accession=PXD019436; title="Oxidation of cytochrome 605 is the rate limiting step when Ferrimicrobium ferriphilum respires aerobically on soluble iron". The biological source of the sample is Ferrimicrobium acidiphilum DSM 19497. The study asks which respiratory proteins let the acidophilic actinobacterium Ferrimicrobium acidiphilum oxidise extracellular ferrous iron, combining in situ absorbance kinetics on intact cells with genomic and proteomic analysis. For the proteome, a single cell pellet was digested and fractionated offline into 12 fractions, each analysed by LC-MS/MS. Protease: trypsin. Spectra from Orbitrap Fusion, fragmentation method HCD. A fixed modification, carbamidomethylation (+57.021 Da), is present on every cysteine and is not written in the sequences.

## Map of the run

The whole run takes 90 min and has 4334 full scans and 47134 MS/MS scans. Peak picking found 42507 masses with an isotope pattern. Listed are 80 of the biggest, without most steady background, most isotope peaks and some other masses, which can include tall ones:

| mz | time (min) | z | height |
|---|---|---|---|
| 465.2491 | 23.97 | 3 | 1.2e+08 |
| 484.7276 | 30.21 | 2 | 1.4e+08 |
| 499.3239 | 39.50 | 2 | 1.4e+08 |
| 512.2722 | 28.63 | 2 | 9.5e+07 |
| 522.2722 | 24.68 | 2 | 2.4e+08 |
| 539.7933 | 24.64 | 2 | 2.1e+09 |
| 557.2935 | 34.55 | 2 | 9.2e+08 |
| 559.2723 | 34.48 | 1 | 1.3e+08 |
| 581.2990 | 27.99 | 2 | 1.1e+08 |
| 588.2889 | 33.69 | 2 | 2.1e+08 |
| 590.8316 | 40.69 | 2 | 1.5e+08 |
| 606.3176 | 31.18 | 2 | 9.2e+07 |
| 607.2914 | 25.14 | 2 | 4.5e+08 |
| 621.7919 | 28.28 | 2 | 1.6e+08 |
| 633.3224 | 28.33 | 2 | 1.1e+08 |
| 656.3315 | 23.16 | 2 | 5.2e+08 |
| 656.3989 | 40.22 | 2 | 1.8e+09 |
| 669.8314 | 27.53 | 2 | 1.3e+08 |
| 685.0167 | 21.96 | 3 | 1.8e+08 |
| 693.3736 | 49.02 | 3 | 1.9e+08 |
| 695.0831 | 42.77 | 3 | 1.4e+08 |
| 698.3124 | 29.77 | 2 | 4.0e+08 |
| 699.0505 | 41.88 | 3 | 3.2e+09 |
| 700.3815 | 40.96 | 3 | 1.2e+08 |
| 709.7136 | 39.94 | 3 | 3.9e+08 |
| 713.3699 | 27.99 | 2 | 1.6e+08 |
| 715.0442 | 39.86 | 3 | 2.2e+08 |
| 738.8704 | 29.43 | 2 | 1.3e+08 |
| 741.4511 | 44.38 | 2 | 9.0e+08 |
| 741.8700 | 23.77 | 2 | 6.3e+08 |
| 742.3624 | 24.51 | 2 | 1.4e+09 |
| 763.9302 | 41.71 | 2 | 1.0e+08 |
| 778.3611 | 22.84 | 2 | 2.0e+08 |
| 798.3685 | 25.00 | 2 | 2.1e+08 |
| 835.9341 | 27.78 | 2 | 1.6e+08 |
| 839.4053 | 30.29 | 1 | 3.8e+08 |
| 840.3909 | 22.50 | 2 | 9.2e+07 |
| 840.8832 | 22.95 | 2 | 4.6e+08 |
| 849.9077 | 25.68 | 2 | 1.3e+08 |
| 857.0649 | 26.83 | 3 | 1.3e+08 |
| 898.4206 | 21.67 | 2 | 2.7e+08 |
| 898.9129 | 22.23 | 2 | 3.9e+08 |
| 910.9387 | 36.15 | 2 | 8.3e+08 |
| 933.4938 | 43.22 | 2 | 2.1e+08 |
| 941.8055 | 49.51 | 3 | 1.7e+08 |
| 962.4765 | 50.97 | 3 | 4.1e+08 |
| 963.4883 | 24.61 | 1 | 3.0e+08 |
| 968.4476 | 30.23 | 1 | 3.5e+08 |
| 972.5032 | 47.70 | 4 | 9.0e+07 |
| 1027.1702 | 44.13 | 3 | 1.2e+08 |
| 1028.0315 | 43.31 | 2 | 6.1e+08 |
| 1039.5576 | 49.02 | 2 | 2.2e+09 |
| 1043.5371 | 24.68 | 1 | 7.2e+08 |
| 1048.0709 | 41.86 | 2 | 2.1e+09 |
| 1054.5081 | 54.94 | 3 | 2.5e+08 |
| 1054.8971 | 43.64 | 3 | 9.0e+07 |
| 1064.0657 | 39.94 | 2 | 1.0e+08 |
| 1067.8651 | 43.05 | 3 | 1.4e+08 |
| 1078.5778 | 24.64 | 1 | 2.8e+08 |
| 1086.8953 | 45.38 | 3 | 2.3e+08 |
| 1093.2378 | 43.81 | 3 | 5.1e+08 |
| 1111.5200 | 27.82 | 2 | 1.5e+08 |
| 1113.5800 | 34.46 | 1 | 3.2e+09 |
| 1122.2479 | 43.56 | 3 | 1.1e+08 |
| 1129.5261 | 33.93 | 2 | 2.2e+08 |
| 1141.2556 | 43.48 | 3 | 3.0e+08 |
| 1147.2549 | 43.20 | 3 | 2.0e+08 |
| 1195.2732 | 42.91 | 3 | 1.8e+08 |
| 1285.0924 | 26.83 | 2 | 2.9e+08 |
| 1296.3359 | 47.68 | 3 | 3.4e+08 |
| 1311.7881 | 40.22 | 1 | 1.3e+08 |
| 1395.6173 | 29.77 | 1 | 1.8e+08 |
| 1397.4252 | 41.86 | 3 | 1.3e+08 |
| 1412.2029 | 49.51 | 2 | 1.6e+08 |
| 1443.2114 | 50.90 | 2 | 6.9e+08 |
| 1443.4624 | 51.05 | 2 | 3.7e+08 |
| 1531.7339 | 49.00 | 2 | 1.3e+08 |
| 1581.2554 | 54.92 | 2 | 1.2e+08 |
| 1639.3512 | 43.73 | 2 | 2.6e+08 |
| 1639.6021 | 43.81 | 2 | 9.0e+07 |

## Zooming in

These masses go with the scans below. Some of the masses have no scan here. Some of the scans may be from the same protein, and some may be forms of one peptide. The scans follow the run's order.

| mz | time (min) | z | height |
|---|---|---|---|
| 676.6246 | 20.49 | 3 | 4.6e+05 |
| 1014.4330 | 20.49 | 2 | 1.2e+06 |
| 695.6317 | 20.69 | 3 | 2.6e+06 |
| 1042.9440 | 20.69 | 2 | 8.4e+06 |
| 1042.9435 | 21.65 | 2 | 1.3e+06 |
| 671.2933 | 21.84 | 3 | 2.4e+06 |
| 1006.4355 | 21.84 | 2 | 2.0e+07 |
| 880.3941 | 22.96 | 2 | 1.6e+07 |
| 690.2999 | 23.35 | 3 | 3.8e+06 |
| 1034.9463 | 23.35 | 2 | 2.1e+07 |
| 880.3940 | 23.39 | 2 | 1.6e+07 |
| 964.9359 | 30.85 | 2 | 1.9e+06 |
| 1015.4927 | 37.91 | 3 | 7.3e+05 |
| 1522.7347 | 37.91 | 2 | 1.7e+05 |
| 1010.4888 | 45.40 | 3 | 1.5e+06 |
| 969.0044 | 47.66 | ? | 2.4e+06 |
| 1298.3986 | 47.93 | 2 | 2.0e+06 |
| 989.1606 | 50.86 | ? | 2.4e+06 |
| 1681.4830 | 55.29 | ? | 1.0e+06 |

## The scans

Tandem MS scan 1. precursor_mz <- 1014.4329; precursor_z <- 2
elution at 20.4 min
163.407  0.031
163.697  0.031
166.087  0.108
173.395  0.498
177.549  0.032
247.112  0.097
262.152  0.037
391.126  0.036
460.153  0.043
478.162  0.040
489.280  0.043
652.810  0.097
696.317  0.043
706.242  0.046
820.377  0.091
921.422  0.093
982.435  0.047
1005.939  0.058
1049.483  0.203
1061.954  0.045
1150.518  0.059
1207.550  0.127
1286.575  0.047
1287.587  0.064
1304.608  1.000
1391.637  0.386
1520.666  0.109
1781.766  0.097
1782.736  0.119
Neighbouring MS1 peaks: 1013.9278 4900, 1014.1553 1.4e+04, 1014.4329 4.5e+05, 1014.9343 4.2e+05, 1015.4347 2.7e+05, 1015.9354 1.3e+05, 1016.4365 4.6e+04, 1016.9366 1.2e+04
Sequence: VM[+15.9949]TCESPGTGATNCGAGVSR
Estimated confidence: 0.99
Protein: Periplasmic oligopeptide-binding protein (oppA, A0A0D8FXN5)
Peak identities: 1304.608: y14, 1391.637: y15, 1049.483: y11, 1207.550: y13, 1520.666: y16, 1781.766: y18, 652.810: y14++, 247.112: b2, 921.422: y9, 820.377: y8, 1287.587: y14-NH3, 1150.518: y12, 982.435: precursor-CH4SO++, 489.280: y5, 696.317: y15++, 478.162: TCES internal, 262.152: y2, 391.126: TCE internal

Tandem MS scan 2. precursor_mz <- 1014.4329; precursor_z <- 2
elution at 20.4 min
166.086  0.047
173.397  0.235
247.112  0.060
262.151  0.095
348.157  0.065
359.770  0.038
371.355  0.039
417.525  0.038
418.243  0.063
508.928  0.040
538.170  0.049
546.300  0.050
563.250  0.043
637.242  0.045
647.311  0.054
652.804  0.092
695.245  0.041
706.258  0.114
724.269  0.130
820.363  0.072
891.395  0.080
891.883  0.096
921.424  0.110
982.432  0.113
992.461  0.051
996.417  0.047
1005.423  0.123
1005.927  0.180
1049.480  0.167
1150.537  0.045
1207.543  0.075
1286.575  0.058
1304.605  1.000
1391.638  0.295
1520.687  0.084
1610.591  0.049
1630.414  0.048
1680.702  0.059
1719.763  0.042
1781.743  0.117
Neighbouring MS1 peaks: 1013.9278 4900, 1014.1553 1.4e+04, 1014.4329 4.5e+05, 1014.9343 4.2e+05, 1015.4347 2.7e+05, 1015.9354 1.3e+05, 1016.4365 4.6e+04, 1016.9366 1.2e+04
The same precursor as scan 1 and at about the same time. Shared peaks include that scan's y11, y12, y13, y14, y14++, y15, y16 and y18.
Sequence: VM[+15.9949]TCESPGTGATNCGAGVSR
Estimated confidence: 0.99
Protein: Periplasmic oligopeptide-binding protein (oppA, A0A0D8FXN5)
Peak identities: 1304.605: y14, 1391.638: y15, 1005.927: precursor-NH3++, 1049.480: y11, 724.269: b6, 1005.423: precursor-H2O++, 1781.743: y18, 706.258: b6-H2O, 982.432: precursor-CH4SO++, 921.424: y9, 262.151: y2, 652.804: y14++, 1520.687: y16, 891.395: y18++, 1207.543: y13, 820.363: y8, 348.157: b3, 418.243: y4, 247.112: b2, 1680.702: y17, 1286.575: y14-H2O, 992.461: y10, 546.300: y6, 1150.537: y12, 637.242: b5

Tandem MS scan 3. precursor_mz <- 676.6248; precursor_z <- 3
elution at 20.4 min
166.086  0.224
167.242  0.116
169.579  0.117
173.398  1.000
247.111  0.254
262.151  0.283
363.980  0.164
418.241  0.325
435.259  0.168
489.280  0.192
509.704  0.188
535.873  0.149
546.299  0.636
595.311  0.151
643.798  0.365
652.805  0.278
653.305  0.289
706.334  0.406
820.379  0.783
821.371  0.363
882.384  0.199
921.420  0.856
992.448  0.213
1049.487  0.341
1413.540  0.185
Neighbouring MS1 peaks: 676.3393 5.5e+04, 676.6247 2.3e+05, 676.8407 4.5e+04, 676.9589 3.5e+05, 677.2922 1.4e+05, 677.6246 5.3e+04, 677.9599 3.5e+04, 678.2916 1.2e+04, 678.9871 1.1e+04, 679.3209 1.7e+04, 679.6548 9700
Same neutral mass as scan 1, in a different charge state and at about the same time. The peaks in common include scan 1's b2, y2, y5, y8, y9, y11 and y14++.
Sequence: VM[+15.9949]TCESPGTGATNCGAGVSR
Estimated confidence: 0.99
Protein: Periplasmic oligopeptide-binding protein (oppA, A0A0D8FXN5)
Peak identities: 921.420: y9, 820.379: y8, 546.299: y6, 706.334: y7, 643.798: y14-H2O++, 1049.487: y11, 418.241: y4, 653.305: y14++ iso1, 262.151: y2, 652.805: y14++, 247.111: b2, 992.448: y10, 882.384: y18-H2O++, 489.280: y5

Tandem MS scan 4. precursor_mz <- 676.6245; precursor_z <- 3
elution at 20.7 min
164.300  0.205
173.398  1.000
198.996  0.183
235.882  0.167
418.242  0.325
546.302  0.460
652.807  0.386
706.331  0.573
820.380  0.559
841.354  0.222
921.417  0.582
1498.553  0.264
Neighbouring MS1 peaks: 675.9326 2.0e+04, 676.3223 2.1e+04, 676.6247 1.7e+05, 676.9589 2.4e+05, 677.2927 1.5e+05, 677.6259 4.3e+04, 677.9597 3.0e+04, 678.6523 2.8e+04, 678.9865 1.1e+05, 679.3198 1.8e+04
Same neutral mass as scan 1, at another charge and at about the same time. The peaks in common include that scan's y8, y9 and y14++.
Sequence: VM[+15.9949]TCESPGTGATNCGAGVSR
Estimated confidence: 0.85
Protein: Periplasmic oligopeptide-binding protein (oppA, A0A0D8FXN5)
Peak identities: 921.417: y9, 706.331: y7, 820.380: y8, 546.302: y6, 652.807: y14++, 418.242: y4

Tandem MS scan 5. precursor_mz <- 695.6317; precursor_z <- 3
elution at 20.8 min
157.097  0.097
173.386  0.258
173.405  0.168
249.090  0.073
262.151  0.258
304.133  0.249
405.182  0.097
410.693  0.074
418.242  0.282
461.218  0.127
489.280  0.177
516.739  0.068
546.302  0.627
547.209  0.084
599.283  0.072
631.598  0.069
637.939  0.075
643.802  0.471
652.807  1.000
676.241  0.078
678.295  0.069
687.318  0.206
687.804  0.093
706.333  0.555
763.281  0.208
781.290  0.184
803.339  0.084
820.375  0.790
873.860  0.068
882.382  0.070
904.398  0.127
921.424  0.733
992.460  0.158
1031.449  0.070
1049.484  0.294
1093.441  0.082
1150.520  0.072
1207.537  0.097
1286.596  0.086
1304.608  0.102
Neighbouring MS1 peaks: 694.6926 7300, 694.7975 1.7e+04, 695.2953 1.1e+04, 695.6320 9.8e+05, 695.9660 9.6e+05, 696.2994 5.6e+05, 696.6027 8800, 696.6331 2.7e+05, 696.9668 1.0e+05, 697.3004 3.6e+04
Against scan 3, the neutral mass is about 57.02 Da heavier. Recurring here: scan 3's y5, y6, y7, y8, y9, y10, y11 and y14++. Moved by the same mass: scan 3's b2 to 304.133 (b3 here).
Sequence: GVM[+15.9949]TCESPGTGATNCGAGVSR
Estimated confidence: 0.99
Protein: Periplasmic oligopeptide-binding protein (oppA, A0A0D8FXN5)
Peak identities: 652.807: y14++, 820.375: y8, 921.424: y9, 546.302: y6, 706.333: y7, 643.802: y14-H2O++, 1049.484: y11, 418.242: y4, 262.151: y2, 304.133: b3, 763.281: b7-H2O, 687.318: y15-H2O++, 781.290: b7, 489.280: y5, 992.460: y10, 461.218: y9++, 904.398: y9-NH3, 1304.608: y14, 157.097: b2, 405.182: b4, 687.804: y15-NH3++, 1286.596: y14-H2O, 547.209: b5-H2O, 1093.441: b11, 676.241: b6-H2O, 410.693: y8++, 249.090: M[+15.9949]T internal, 1150.520: y12, 882.382: y18-H2O++

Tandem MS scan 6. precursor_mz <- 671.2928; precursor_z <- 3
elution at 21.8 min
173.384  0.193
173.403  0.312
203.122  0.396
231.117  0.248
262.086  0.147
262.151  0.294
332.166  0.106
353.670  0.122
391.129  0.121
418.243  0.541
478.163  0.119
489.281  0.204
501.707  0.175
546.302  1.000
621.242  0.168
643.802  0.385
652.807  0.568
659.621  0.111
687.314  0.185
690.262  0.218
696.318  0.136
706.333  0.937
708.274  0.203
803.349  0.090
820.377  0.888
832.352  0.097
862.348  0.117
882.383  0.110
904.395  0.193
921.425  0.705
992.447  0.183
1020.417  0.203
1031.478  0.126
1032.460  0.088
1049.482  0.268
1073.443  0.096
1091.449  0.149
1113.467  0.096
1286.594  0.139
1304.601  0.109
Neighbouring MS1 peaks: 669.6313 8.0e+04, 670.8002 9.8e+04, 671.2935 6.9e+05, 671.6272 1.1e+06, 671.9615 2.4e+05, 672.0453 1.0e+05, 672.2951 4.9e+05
Compared with scan 1, the neutral mass is about 15.99 Da lighter. The peaks in common include scan 1's y2, y5, y8, y9, y11, y14, y14++ and y15++. Moved by the same mass: that scan's b2 to 231.117.
Sequence: VMTCESPGTGATNCGAGVSR
Estimated confidence: 0.99
Protein: Periplasmic oligopeptide-binding protein (oppA, A0A0D8FXN5)
Peak identities: 546.302: y6, 706.333: y7, 820.377: y8, 921.425: y9, 652.807: y14++, 418.243: y4, 203.122: a2, 643.802: y14-H2O++, 262.151: y2, 1049.482: y11, 231.117: b2, 690.262: b6-H2O, 489.281: y5, 708.274: b6, 1020.417: b10, 904.395: y9-NH3, 687.314: y15-H2O++, 621.242: b5, 1091.449: b11, 262.086: TC internal, 1286.594: y14-H2O, 696.318: y15++, 1031.478: y11-H2O, 353.670: y7++, 391.129: TCE internal, 478.163: TCES internal, 862.348: b8, 882.383: y18-H2O++, 1304.601: y14, 332.166: b3, 832.352: y17-NH3++, 1073.443: b11-H2O, 803.349: y8-NH3, 1032.460: y11-NH3

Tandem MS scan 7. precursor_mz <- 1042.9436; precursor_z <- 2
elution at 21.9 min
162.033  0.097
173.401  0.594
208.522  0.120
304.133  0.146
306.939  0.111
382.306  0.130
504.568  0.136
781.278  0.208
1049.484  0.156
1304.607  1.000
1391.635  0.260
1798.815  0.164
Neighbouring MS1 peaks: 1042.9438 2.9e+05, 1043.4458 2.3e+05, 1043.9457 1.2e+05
Same neutral mass as scan 5, at another charge. Recurring here: that scan's b3, b7, y11 and y14.
Sequence: GVM[+15.9949]TCESPGTGATNCGAGVSR
Estimated confidence: 0.60
Protein: Periplasmic oligopeptide-binding protein (oppA, A0A0D8FXN5), if the peptide is right
Peak identities: 1304.607: y14, 1391.635: y15, 781.278: b7, 1049.484: y11, 304.133: b3

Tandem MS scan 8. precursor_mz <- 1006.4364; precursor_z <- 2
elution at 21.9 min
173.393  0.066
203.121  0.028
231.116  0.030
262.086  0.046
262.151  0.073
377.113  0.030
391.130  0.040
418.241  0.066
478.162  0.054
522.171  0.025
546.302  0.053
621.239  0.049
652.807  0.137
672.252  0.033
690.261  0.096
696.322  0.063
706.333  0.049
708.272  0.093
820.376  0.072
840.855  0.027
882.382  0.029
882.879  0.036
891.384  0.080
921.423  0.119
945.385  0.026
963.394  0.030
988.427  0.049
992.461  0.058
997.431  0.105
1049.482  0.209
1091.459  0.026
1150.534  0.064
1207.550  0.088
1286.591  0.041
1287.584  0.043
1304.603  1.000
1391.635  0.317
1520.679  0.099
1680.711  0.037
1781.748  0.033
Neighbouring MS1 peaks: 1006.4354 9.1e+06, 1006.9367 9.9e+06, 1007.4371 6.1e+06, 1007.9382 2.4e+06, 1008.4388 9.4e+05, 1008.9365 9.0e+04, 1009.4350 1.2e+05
The same neutral mass as scan 6, in a different charge state and at about the same time. Recurring here: that scan's y6, y7, y8, y9, y11, y14, y14++ and y15++.
Sequence: VMTCESPGTGATNCGAGVSR
Estimated confidence: 0.99
Protein: Periplasmic oligopeptide-binding protein (oppA, A0A0D8FXN5)
Peak identities: 1304.603: y14, 1391.635: y15, 1049.482: y11, 652.807: y14++, 921.423: y9, 997.431: precursor-H2O++, 1520.679: y16, 690.261: b6-H2O, 708.272: b6, 1207.550: y13, 891.384: y18++, 262.151: y2, 820.376: y8, 418.241: y4, 1150.534: y12, 696.322: y15++, 992.461: y10, 478.162: TCES internal, 546.302: y6, 706.333: y7, 621.239: b5, 262.086: TC internal, 1287.584: y14-NH3, 1286.591: y14-H2O, 391.130: TCE internal, 1680.711: y17, 882.879: y18-H2O++ iso1, 1781.748: y18, 231.116: b2, 377.113: CES internal, 963.394: b9, 882.382: y18-H2O++, 203.121: a2, 840.855: y17++, 945.385: b9-H2O, 1091.459: b11, 522.171: MTCE internal

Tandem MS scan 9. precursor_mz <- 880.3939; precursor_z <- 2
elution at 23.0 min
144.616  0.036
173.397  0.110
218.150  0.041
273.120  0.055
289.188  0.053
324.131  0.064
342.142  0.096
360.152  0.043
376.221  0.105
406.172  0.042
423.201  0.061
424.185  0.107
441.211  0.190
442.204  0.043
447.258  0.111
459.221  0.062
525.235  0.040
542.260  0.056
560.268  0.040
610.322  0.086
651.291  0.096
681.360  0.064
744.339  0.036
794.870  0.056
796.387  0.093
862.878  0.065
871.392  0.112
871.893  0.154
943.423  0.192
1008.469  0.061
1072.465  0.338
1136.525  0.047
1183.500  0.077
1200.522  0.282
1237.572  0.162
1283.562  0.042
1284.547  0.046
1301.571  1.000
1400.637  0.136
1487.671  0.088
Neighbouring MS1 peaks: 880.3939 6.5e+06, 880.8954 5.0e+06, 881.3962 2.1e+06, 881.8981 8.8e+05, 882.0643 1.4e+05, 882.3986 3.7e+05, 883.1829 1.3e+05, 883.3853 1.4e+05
Sequence: GNTSVTQEM[+15.9949]DAYASAAK
Estimated confidence: 0.99
Protein: Periplasmic oligopeptide-binding protein (oppA, A0A0D8FXN5)
Peak identities: 1301.571: y12, 1072.465: y10, 1200.522: y11, 943.423: y9, 441.211: b5-H2O, 1237.572: y12-CH4SO, 871.893: precursor-H2O++ iso1, 1400.637: y13, 871.392: precursor-H2O++, 447.258: y5, 376.221: y4, 342.142: b4-H2O, 651.291: y12++, 796.387: y8, 1487.671: y14, 610.322: y6, 1183.500: y11-NH3, 681.360: y7, 459.221: b5, 1008.469: y10-CH4SO, 542.260: b6-H2O, 794.870: y15++, 273.120: b3, 289.188: y3, 1136.525: y11-CH4SO, 1284.547: y12-NH3, 360.152: b4, 1283.562: y12-H2O, 218.150: y2, 560.268: b6, 744.339: y14++

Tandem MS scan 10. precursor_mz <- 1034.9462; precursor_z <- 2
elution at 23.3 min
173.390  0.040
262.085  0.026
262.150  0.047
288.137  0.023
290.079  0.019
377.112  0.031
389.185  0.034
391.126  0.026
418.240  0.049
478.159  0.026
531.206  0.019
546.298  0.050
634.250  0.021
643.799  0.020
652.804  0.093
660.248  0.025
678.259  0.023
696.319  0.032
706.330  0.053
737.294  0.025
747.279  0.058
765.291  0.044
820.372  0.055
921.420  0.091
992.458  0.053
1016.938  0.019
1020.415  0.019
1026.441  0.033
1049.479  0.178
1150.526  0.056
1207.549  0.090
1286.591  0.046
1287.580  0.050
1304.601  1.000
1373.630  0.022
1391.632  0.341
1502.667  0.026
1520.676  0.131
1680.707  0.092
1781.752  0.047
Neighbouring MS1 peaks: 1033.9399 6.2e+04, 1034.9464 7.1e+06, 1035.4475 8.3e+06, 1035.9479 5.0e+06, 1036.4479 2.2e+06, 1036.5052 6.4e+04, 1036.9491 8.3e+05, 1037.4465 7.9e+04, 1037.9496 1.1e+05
Compared with scan 5, the neutral mass is about 16.00 Da lighter. The peaks in common include that scan's y7, y8, y9, y10, y11, y12, y14 and y14++. Shifted by that mass: that scan's b3 to 288.137, b4 to 389.185, b7 to 765.291.
Sequence: GVMTCESPGTGATNCGAGVSR
Estimated confidence: 0.99
Protein: Periplasmic oligopeptide-binding protein (oppA, A0A0D8FXN5)
Peak identities: 1304.601: y14, 1391.632: y15, 1049.479: y11, 1520.676: y16, 652.804: y14++, 1680.707: y17, 921.420: y9, 1207.549: y13, 747.279: b7-H2O, 1150.526: y12, 820.372: y8, 992.458: y10, 706.330: y7, 1287.580: y14-NH3, 546.298: y6, 418.240: y4, 262.150: y2, 1781.752: y18, 1286.591: y14-H2O, 765.291: b7, 389.185: b4, 1026.441: precursor-NH3++, 696.319: y15++, 377.112: CES internal, 391.126: TCE internal, 478.159: TCES internal, 262.085: TC internal, 1502.667: y16-H2O, 737.294: a7, 660.248: b6-H2O, 288.137: b3, 678.259: b6, 1373.630: y15-H2O, 643.799: y14-H2O++, 1020.415: b10, 531.206: b5-H2O, 290.079: CE internal

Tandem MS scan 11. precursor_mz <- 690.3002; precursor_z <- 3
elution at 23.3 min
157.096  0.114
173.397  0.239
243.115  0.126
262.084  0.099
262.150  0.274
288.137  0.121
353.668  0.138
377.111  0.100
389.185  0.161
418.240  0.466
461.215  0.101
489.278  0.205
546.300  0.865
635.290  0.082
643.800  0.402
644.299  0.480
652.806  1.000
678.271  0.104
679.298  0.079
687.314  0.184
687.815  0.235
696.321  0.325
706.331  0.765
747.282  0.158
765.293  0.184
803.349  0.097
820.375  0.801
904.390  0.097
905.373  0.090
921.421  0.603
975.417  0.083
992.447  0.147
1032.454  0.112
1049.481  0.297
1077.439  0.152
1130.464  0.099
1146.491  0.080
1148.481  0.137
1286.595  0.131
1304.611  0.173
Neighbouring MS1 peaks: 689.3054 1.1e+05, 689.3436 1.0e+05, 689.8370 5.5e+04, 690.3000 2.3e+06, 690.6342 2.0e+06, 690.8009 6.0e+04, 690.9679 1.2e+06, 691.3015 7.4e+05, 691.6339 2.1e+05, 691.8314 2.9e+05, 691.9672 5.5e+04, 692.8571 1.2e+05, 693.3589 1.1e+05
Same neutral mass as scan 10, in a different charge state and at about the same time. The peaks in common include that scan's y7, y8, y9, y10, y11, y14, y14++ and y15++.
Sequence: GVMTCESPGTGATNCGAGVSR
Estimated confidence: 0.99
Protein: Periplasmic oligopeptide-binding protein (oppA, A0A0D8FXN5)
Peak identities: 652.806: y14++, 546.300: y6, 820.375: y8, 706.331: y7, 921.421: y9, 644.299: y14-NH3++, 418.240: y4, 643.800: y14-H2O++, 696.321: y15++, 1049.481: y11, 262.150: y2, 687.815: y15-NH3++, 489.278: y5, 765.293: b7, 687.314: y15-H2O++, 1304.611: y14, 389.185: b4, 747.282: b7-H2O, 1077.439: b11, 992.447: y10, 353.668: y7++, 1148.481: b12, 1286.595: y14-H2O, 288.137: b3, 157.096: b2, 1032.454: y11-NH3, 461.215: y9++, 377.111: CES internal, 262.084: TC internal, 1130.464: b12-H2O, 904.390: y9-NH3, 803.349: y8-NH3

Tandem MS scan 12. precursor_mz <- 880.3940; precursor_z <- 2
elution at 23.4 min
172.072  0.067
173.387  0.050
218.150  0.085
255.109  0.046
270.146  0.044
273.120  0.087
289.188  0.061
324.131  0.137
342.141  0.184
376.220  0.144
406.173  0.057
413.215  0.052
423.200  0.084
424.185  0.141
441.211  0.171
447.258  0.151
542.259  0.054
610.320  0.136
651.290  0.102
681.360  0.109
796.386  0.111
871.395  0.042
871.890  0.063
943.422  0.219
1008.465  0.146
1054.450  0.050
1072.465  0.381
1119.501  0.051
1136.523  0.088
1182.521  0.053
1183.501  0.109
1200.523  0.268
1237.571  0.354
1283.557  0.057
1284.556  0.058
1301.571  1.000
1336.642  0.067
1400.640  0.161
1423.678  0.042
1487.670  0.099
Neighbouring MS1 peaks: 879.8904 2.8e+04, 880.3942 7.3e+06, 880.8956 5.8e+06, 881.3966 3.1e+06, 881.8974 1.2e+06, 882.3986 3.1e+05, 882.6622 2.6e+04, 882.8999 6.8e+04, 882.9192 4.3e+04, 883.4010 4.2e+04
The same precursor as scan 9 and at about the same time. Shared peaks include scan 9's y8, y9, y10, y11, y12, y12++, y13 and y14.
Sequence: GNTSVTQEM[+15.9949]DAYASAAK
Estimated confidence: 0.99
Protein: Periplasmic oligopeptide-binding protein (oppA, A0A0D8FXN5)
Peak identities: 1301.571: y12, 1072.465: y10, 1237.571: y12-CH4SO, 1200.523: y11, 943.422: y9, 342.141: b4-H2O, 441.211: b5-H2O, 1400.640: y13, 447.258: y5, 1008.465: y10-CH4SO, 376.220: y4, 610.320: y6, 796.386: y8, 681.360: y7, 1183.501: y11-NH3, 651.290: y12++, 1487.670: y14, 1136.523: y11-CH4SO, 273.120: b3, 218.150: y2, 172.072: b2, 1336.642: y13-CH4SO, 871.890: precursor-NH3++, 289.188: y3, 1284.556: y12-NH3, 1283.557: y12-H2O, 542.259: b6-H2O, 1182.521: y11-H2O, 1054.450: y10-H2O, 255.109: b3-H2O, 1423.678: y14-CH4SO, 871.395: precursor-H2O++

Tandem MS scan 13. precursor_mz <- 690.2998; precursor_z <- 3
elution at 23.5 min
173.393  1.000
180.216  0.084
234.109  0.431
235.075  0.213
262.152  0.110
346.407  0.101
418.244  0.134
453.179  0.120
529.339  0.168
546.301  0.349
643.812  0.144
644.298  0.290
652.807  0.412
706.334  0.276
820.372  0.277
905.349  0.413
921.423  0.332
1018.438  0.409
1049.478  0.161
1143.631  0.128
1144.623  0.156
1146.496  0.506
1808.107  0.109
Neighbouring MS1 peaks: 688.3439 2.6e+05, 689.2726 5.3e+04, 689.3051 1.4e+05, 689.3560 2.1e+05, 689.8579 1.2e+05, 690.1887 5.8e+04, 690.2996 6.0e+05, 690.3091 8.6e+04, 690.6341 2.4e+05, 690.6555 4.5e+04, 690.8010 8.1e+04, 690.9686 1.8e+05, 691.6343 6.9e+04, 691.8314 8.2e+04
Same neutral mass as scan 10, in a different charge state and at about the same time. Recurring here: that scan's y2, y4, y6, y7, y8, y9, y11 and y14++.
Sequence: GVMTCESPGTGATNCGAGVSR
Estimated confidence: 0.90
Protein: Periplasmic oligopeptide-binding protein (oppA, A0A0D8FXN5)
Peak identities: 652.807: y14++, 546.301: y6, 921.423: y9, 644.298: y14-NH3++, 820.372: y8, 706.334: y7, 1049.478: y11, 418.244: y4, 262.152: y2

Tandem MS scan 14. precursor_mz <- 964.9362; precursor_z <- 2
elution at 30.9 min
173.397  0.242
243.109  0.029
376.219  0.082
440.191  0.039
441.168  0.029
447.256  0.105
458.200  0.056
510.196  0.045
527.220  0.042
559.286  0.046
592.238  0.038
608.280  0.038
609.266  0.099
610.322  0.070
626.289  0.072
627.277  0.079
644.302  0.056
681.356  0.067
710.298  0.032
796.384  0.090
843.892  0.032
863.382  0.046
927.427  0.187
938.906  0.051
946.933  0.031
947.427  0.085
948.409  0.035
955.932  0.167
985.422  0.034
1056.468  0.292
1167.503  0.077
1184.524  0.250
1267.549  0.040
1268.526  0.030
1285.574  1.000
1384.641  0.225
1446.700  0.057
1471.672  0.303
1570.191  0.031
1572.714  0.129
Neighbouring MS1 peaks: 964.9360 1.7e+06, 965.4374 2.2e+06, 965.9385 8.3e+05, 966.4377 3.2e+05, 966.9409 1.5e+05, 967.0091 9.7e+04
Relative to scan 12, the neutral mass is about 169.08 Da heavier. Recurring here: scan 12's y4, y5, y6, y7 and y8.
Sequence: ANGNTSVTQEMDAYASAAK
Estimated confidence: 0.99
Protein: Periplasmic oligopeptide-binding protein (oppA, A0A0D8FXN5)
Peak identities: 1285.574: y12, 1471.672: y14, 1056.468: y10, 1184.524: y11, 1384.641: y13, 927.427: y9, 955.932: precursor-H2O++, 1572.714: y15, 447.256: y5, 796.384: y8, 376.219: y4, 627.277: b7-NH3, 1167.503: y11-NH3, 626.289: b7-H2O, 610.322: y6, 681.356: y7, 458.200: b5, 644.302: b7, 527.220: b6-H2O, 440.191: b5-H2O, 985.422: b10-NH3, 843.892: y16++, 441.168: b5-NH3, 243.109: b3

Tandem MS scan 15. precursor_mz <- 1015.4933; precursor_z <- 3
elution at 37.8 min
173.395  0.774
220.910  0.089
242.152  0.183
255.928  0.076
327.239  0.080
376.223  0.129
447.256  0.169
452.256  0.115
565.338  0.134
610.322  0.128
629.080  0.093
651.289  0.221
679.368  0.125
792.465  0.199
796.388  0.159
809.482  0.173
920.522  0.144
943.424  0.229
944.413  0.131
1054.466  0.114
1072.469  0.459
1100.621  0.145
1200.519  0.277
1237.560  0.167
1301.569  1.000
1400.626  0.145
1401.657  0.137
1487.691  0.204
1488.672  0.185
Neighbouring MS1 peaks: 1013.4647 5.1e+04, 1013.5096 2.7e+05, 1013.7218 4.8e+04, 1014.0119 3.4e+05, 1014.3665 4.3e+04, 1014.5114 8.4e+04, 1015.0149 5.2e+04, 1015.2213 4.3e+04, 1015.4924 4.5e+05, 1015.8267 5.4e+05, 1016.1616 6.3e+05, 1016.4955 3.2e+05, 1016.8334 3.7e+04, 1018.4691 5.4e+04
Against scan 12, the neutral mass is about 1284.68 Da heavier. Shared peaks include scan 12's y8, y9, y10, y11, y12, y12++, y13 and y14.
Sequence: GLALNLNLQYANGNTSVTQEM[+15.9949]DAYASAAK
Estimated confidence: 0.99
Protein: Periplasmic oligopeptide-binding protein (oppA, A0A0D8FXN5)
Peak identities: 1301.569: y12, 1072.469: y10, 1200.519: y11, 943.424: y9, 651.289: y12++, 1487.691: y14, 792.465: b8-NH3, 242.152: b3, 809.482: b8, 447.256: y5, 796.388: y8, 1100.621: b10, 1400.626: y13, 920.522: b9-NH3, 565.338: b6-NH3, 376.223: y4, 610.322: y6, 679.368: b7-NH3, 452.256: b5-NH3, 1054.466: y20++

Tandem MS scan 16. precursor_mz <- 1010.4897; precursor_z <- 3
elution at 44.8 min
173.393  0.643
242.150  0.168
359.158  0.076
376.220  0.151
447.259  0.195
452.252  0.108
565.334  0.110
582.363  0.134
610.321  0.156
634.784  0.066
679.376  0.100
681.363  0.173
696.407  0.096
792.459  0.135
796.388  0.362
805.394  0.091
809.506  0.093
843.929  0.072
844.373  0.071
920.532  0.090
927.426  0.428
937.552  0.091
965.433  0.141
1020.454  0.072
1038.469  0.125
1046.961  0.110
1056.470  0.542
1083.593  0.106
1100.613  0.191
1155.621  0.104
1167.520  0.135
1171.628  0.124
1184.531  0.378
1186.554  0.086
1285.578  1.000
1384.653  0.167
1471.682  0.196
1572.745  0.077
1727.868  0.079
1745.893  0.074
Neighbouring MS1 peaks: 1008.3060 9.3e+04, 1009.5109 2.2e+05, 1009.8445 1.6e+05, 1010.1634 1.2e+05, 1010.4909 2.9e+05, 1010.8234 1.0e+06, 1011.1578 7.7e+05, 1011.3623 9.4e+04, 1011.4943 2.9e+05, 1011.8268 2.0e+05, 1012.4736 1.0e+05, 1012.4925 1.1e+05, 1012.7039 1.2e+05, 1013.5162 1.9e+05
Relative to scan 15, the neutral mass is about 15.01 Da lighter. Shared peaks include scan 15's b3, b10, y4, y5, y6 and y8. Shifted by that mass, divided by the ion's charge: that scan's y20++ to 1046.961.
Sequence: GLALNLNLQYAN[+0.9840]GNTSVTQEMDAYASAAK
Estimated confidence: 0.85
Could also be: GLALNLNLQYANGN[+0.9840]TSVTQEMDAYASAAK, probability 0.10
Protein: Periplasmic oligopeptide-binding protein (oppA, A0A0D8FXN5)
Peak identities for the first candidate: 1285.578: y12, 1056.470: y10, 927.426: y9, 1184.531: y11, 796.388: y8, 1471.682: y14, 447.259: y5, 1100.613: b10, 681.363: y7, 242.150: b3, 1384.653: y13, 610.321: y6, 376.220: y4, 965.433: y19++, 792.459: b8-NH3, 582.363: b6, 1038.469: y10-H2O, 565.334: b6-NH3, 1046.961: y20++, 452.252: b5-NH3, 1083.593: b10-NH3, 679.376: b7-NH3, 696.407: b7, 937.552: b9, 920.532: b9-NH3, 1727.868: b17-NH3, 359.158: TQE internal, 634.784: y12-NH3++

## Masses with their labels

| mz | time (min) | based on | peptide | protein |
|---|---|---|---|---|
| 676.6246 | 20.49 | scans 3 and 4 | VM[+15.9949]TCESPGTGATNCGAGVSR | oppA |
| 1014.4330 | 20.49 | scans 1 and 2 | VM[+15.9949]TCESPGTGATNCGAGVSR | oppA |
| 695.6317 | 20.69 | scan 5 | GVM[+15.9949]TCESPGTGATNCGAGVSR | oppA |
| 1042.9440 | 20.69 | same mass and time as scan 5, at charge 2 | GVM[+15.9949]TCESPGTGATNCGAGVSR | oppA |
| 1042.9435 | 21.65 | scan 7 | GVM[+15.9949]TCESPGTGATNCGAGVSR (uncertain) | oppA, if the peptide is right |
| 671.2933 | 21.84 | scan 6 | VMTCESPGTGATNCGAGVSR | oppA |
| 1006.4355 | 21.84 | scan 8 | VMTCESPGTGATNCGAGVSR | oppA |
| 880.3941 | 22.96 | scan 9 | GNTSVTQEM[+15.9949]DAYASAAK | oppA |
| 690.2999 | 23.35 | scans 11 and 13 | GVMTCESPGTGATNCGAGVSR | oppA |
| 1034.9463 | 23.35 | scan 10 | GVMTCESPGTGATNCGAGVSR | oppA |
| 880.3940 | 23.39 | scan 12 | GNTSVTQEM[+15.9949]DAYASAAK | oppA |
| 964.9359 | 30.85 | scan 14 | ANGNTSVTQEMDAYASAAK | oppA |
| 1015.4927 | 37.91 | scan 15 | GLALNLNLQYANGNTSVTQEM[+15.9949]DAYASAAK | oppA |
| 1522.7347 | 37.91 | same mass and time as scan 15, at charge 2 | GLALNLNLQYANGNTSVTQEM[+15.9949]DAYASAAK | oppA |
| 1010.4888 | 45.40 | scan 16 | GLALNLNLQYAN[+0.9840]GNTSVTQEMDAYASAAK (site uncertain) | oppA |
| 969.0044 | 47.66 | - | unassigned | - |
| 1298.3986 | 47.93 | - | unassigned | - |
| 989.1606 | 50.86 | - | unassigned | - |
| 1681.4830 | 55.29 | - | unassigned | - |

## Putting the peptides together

- Scans 1, 2, 3, 4, 5, 6, 8, 9, 10, 11, 12, 13, 14, 15 and 16: 5 peptides of Periplasmic oligopeptide-binding protein (oppA, A0A0D8FXN5). These scans cover residues 439-488 of its 626 residues. Scan 7 may belong here too.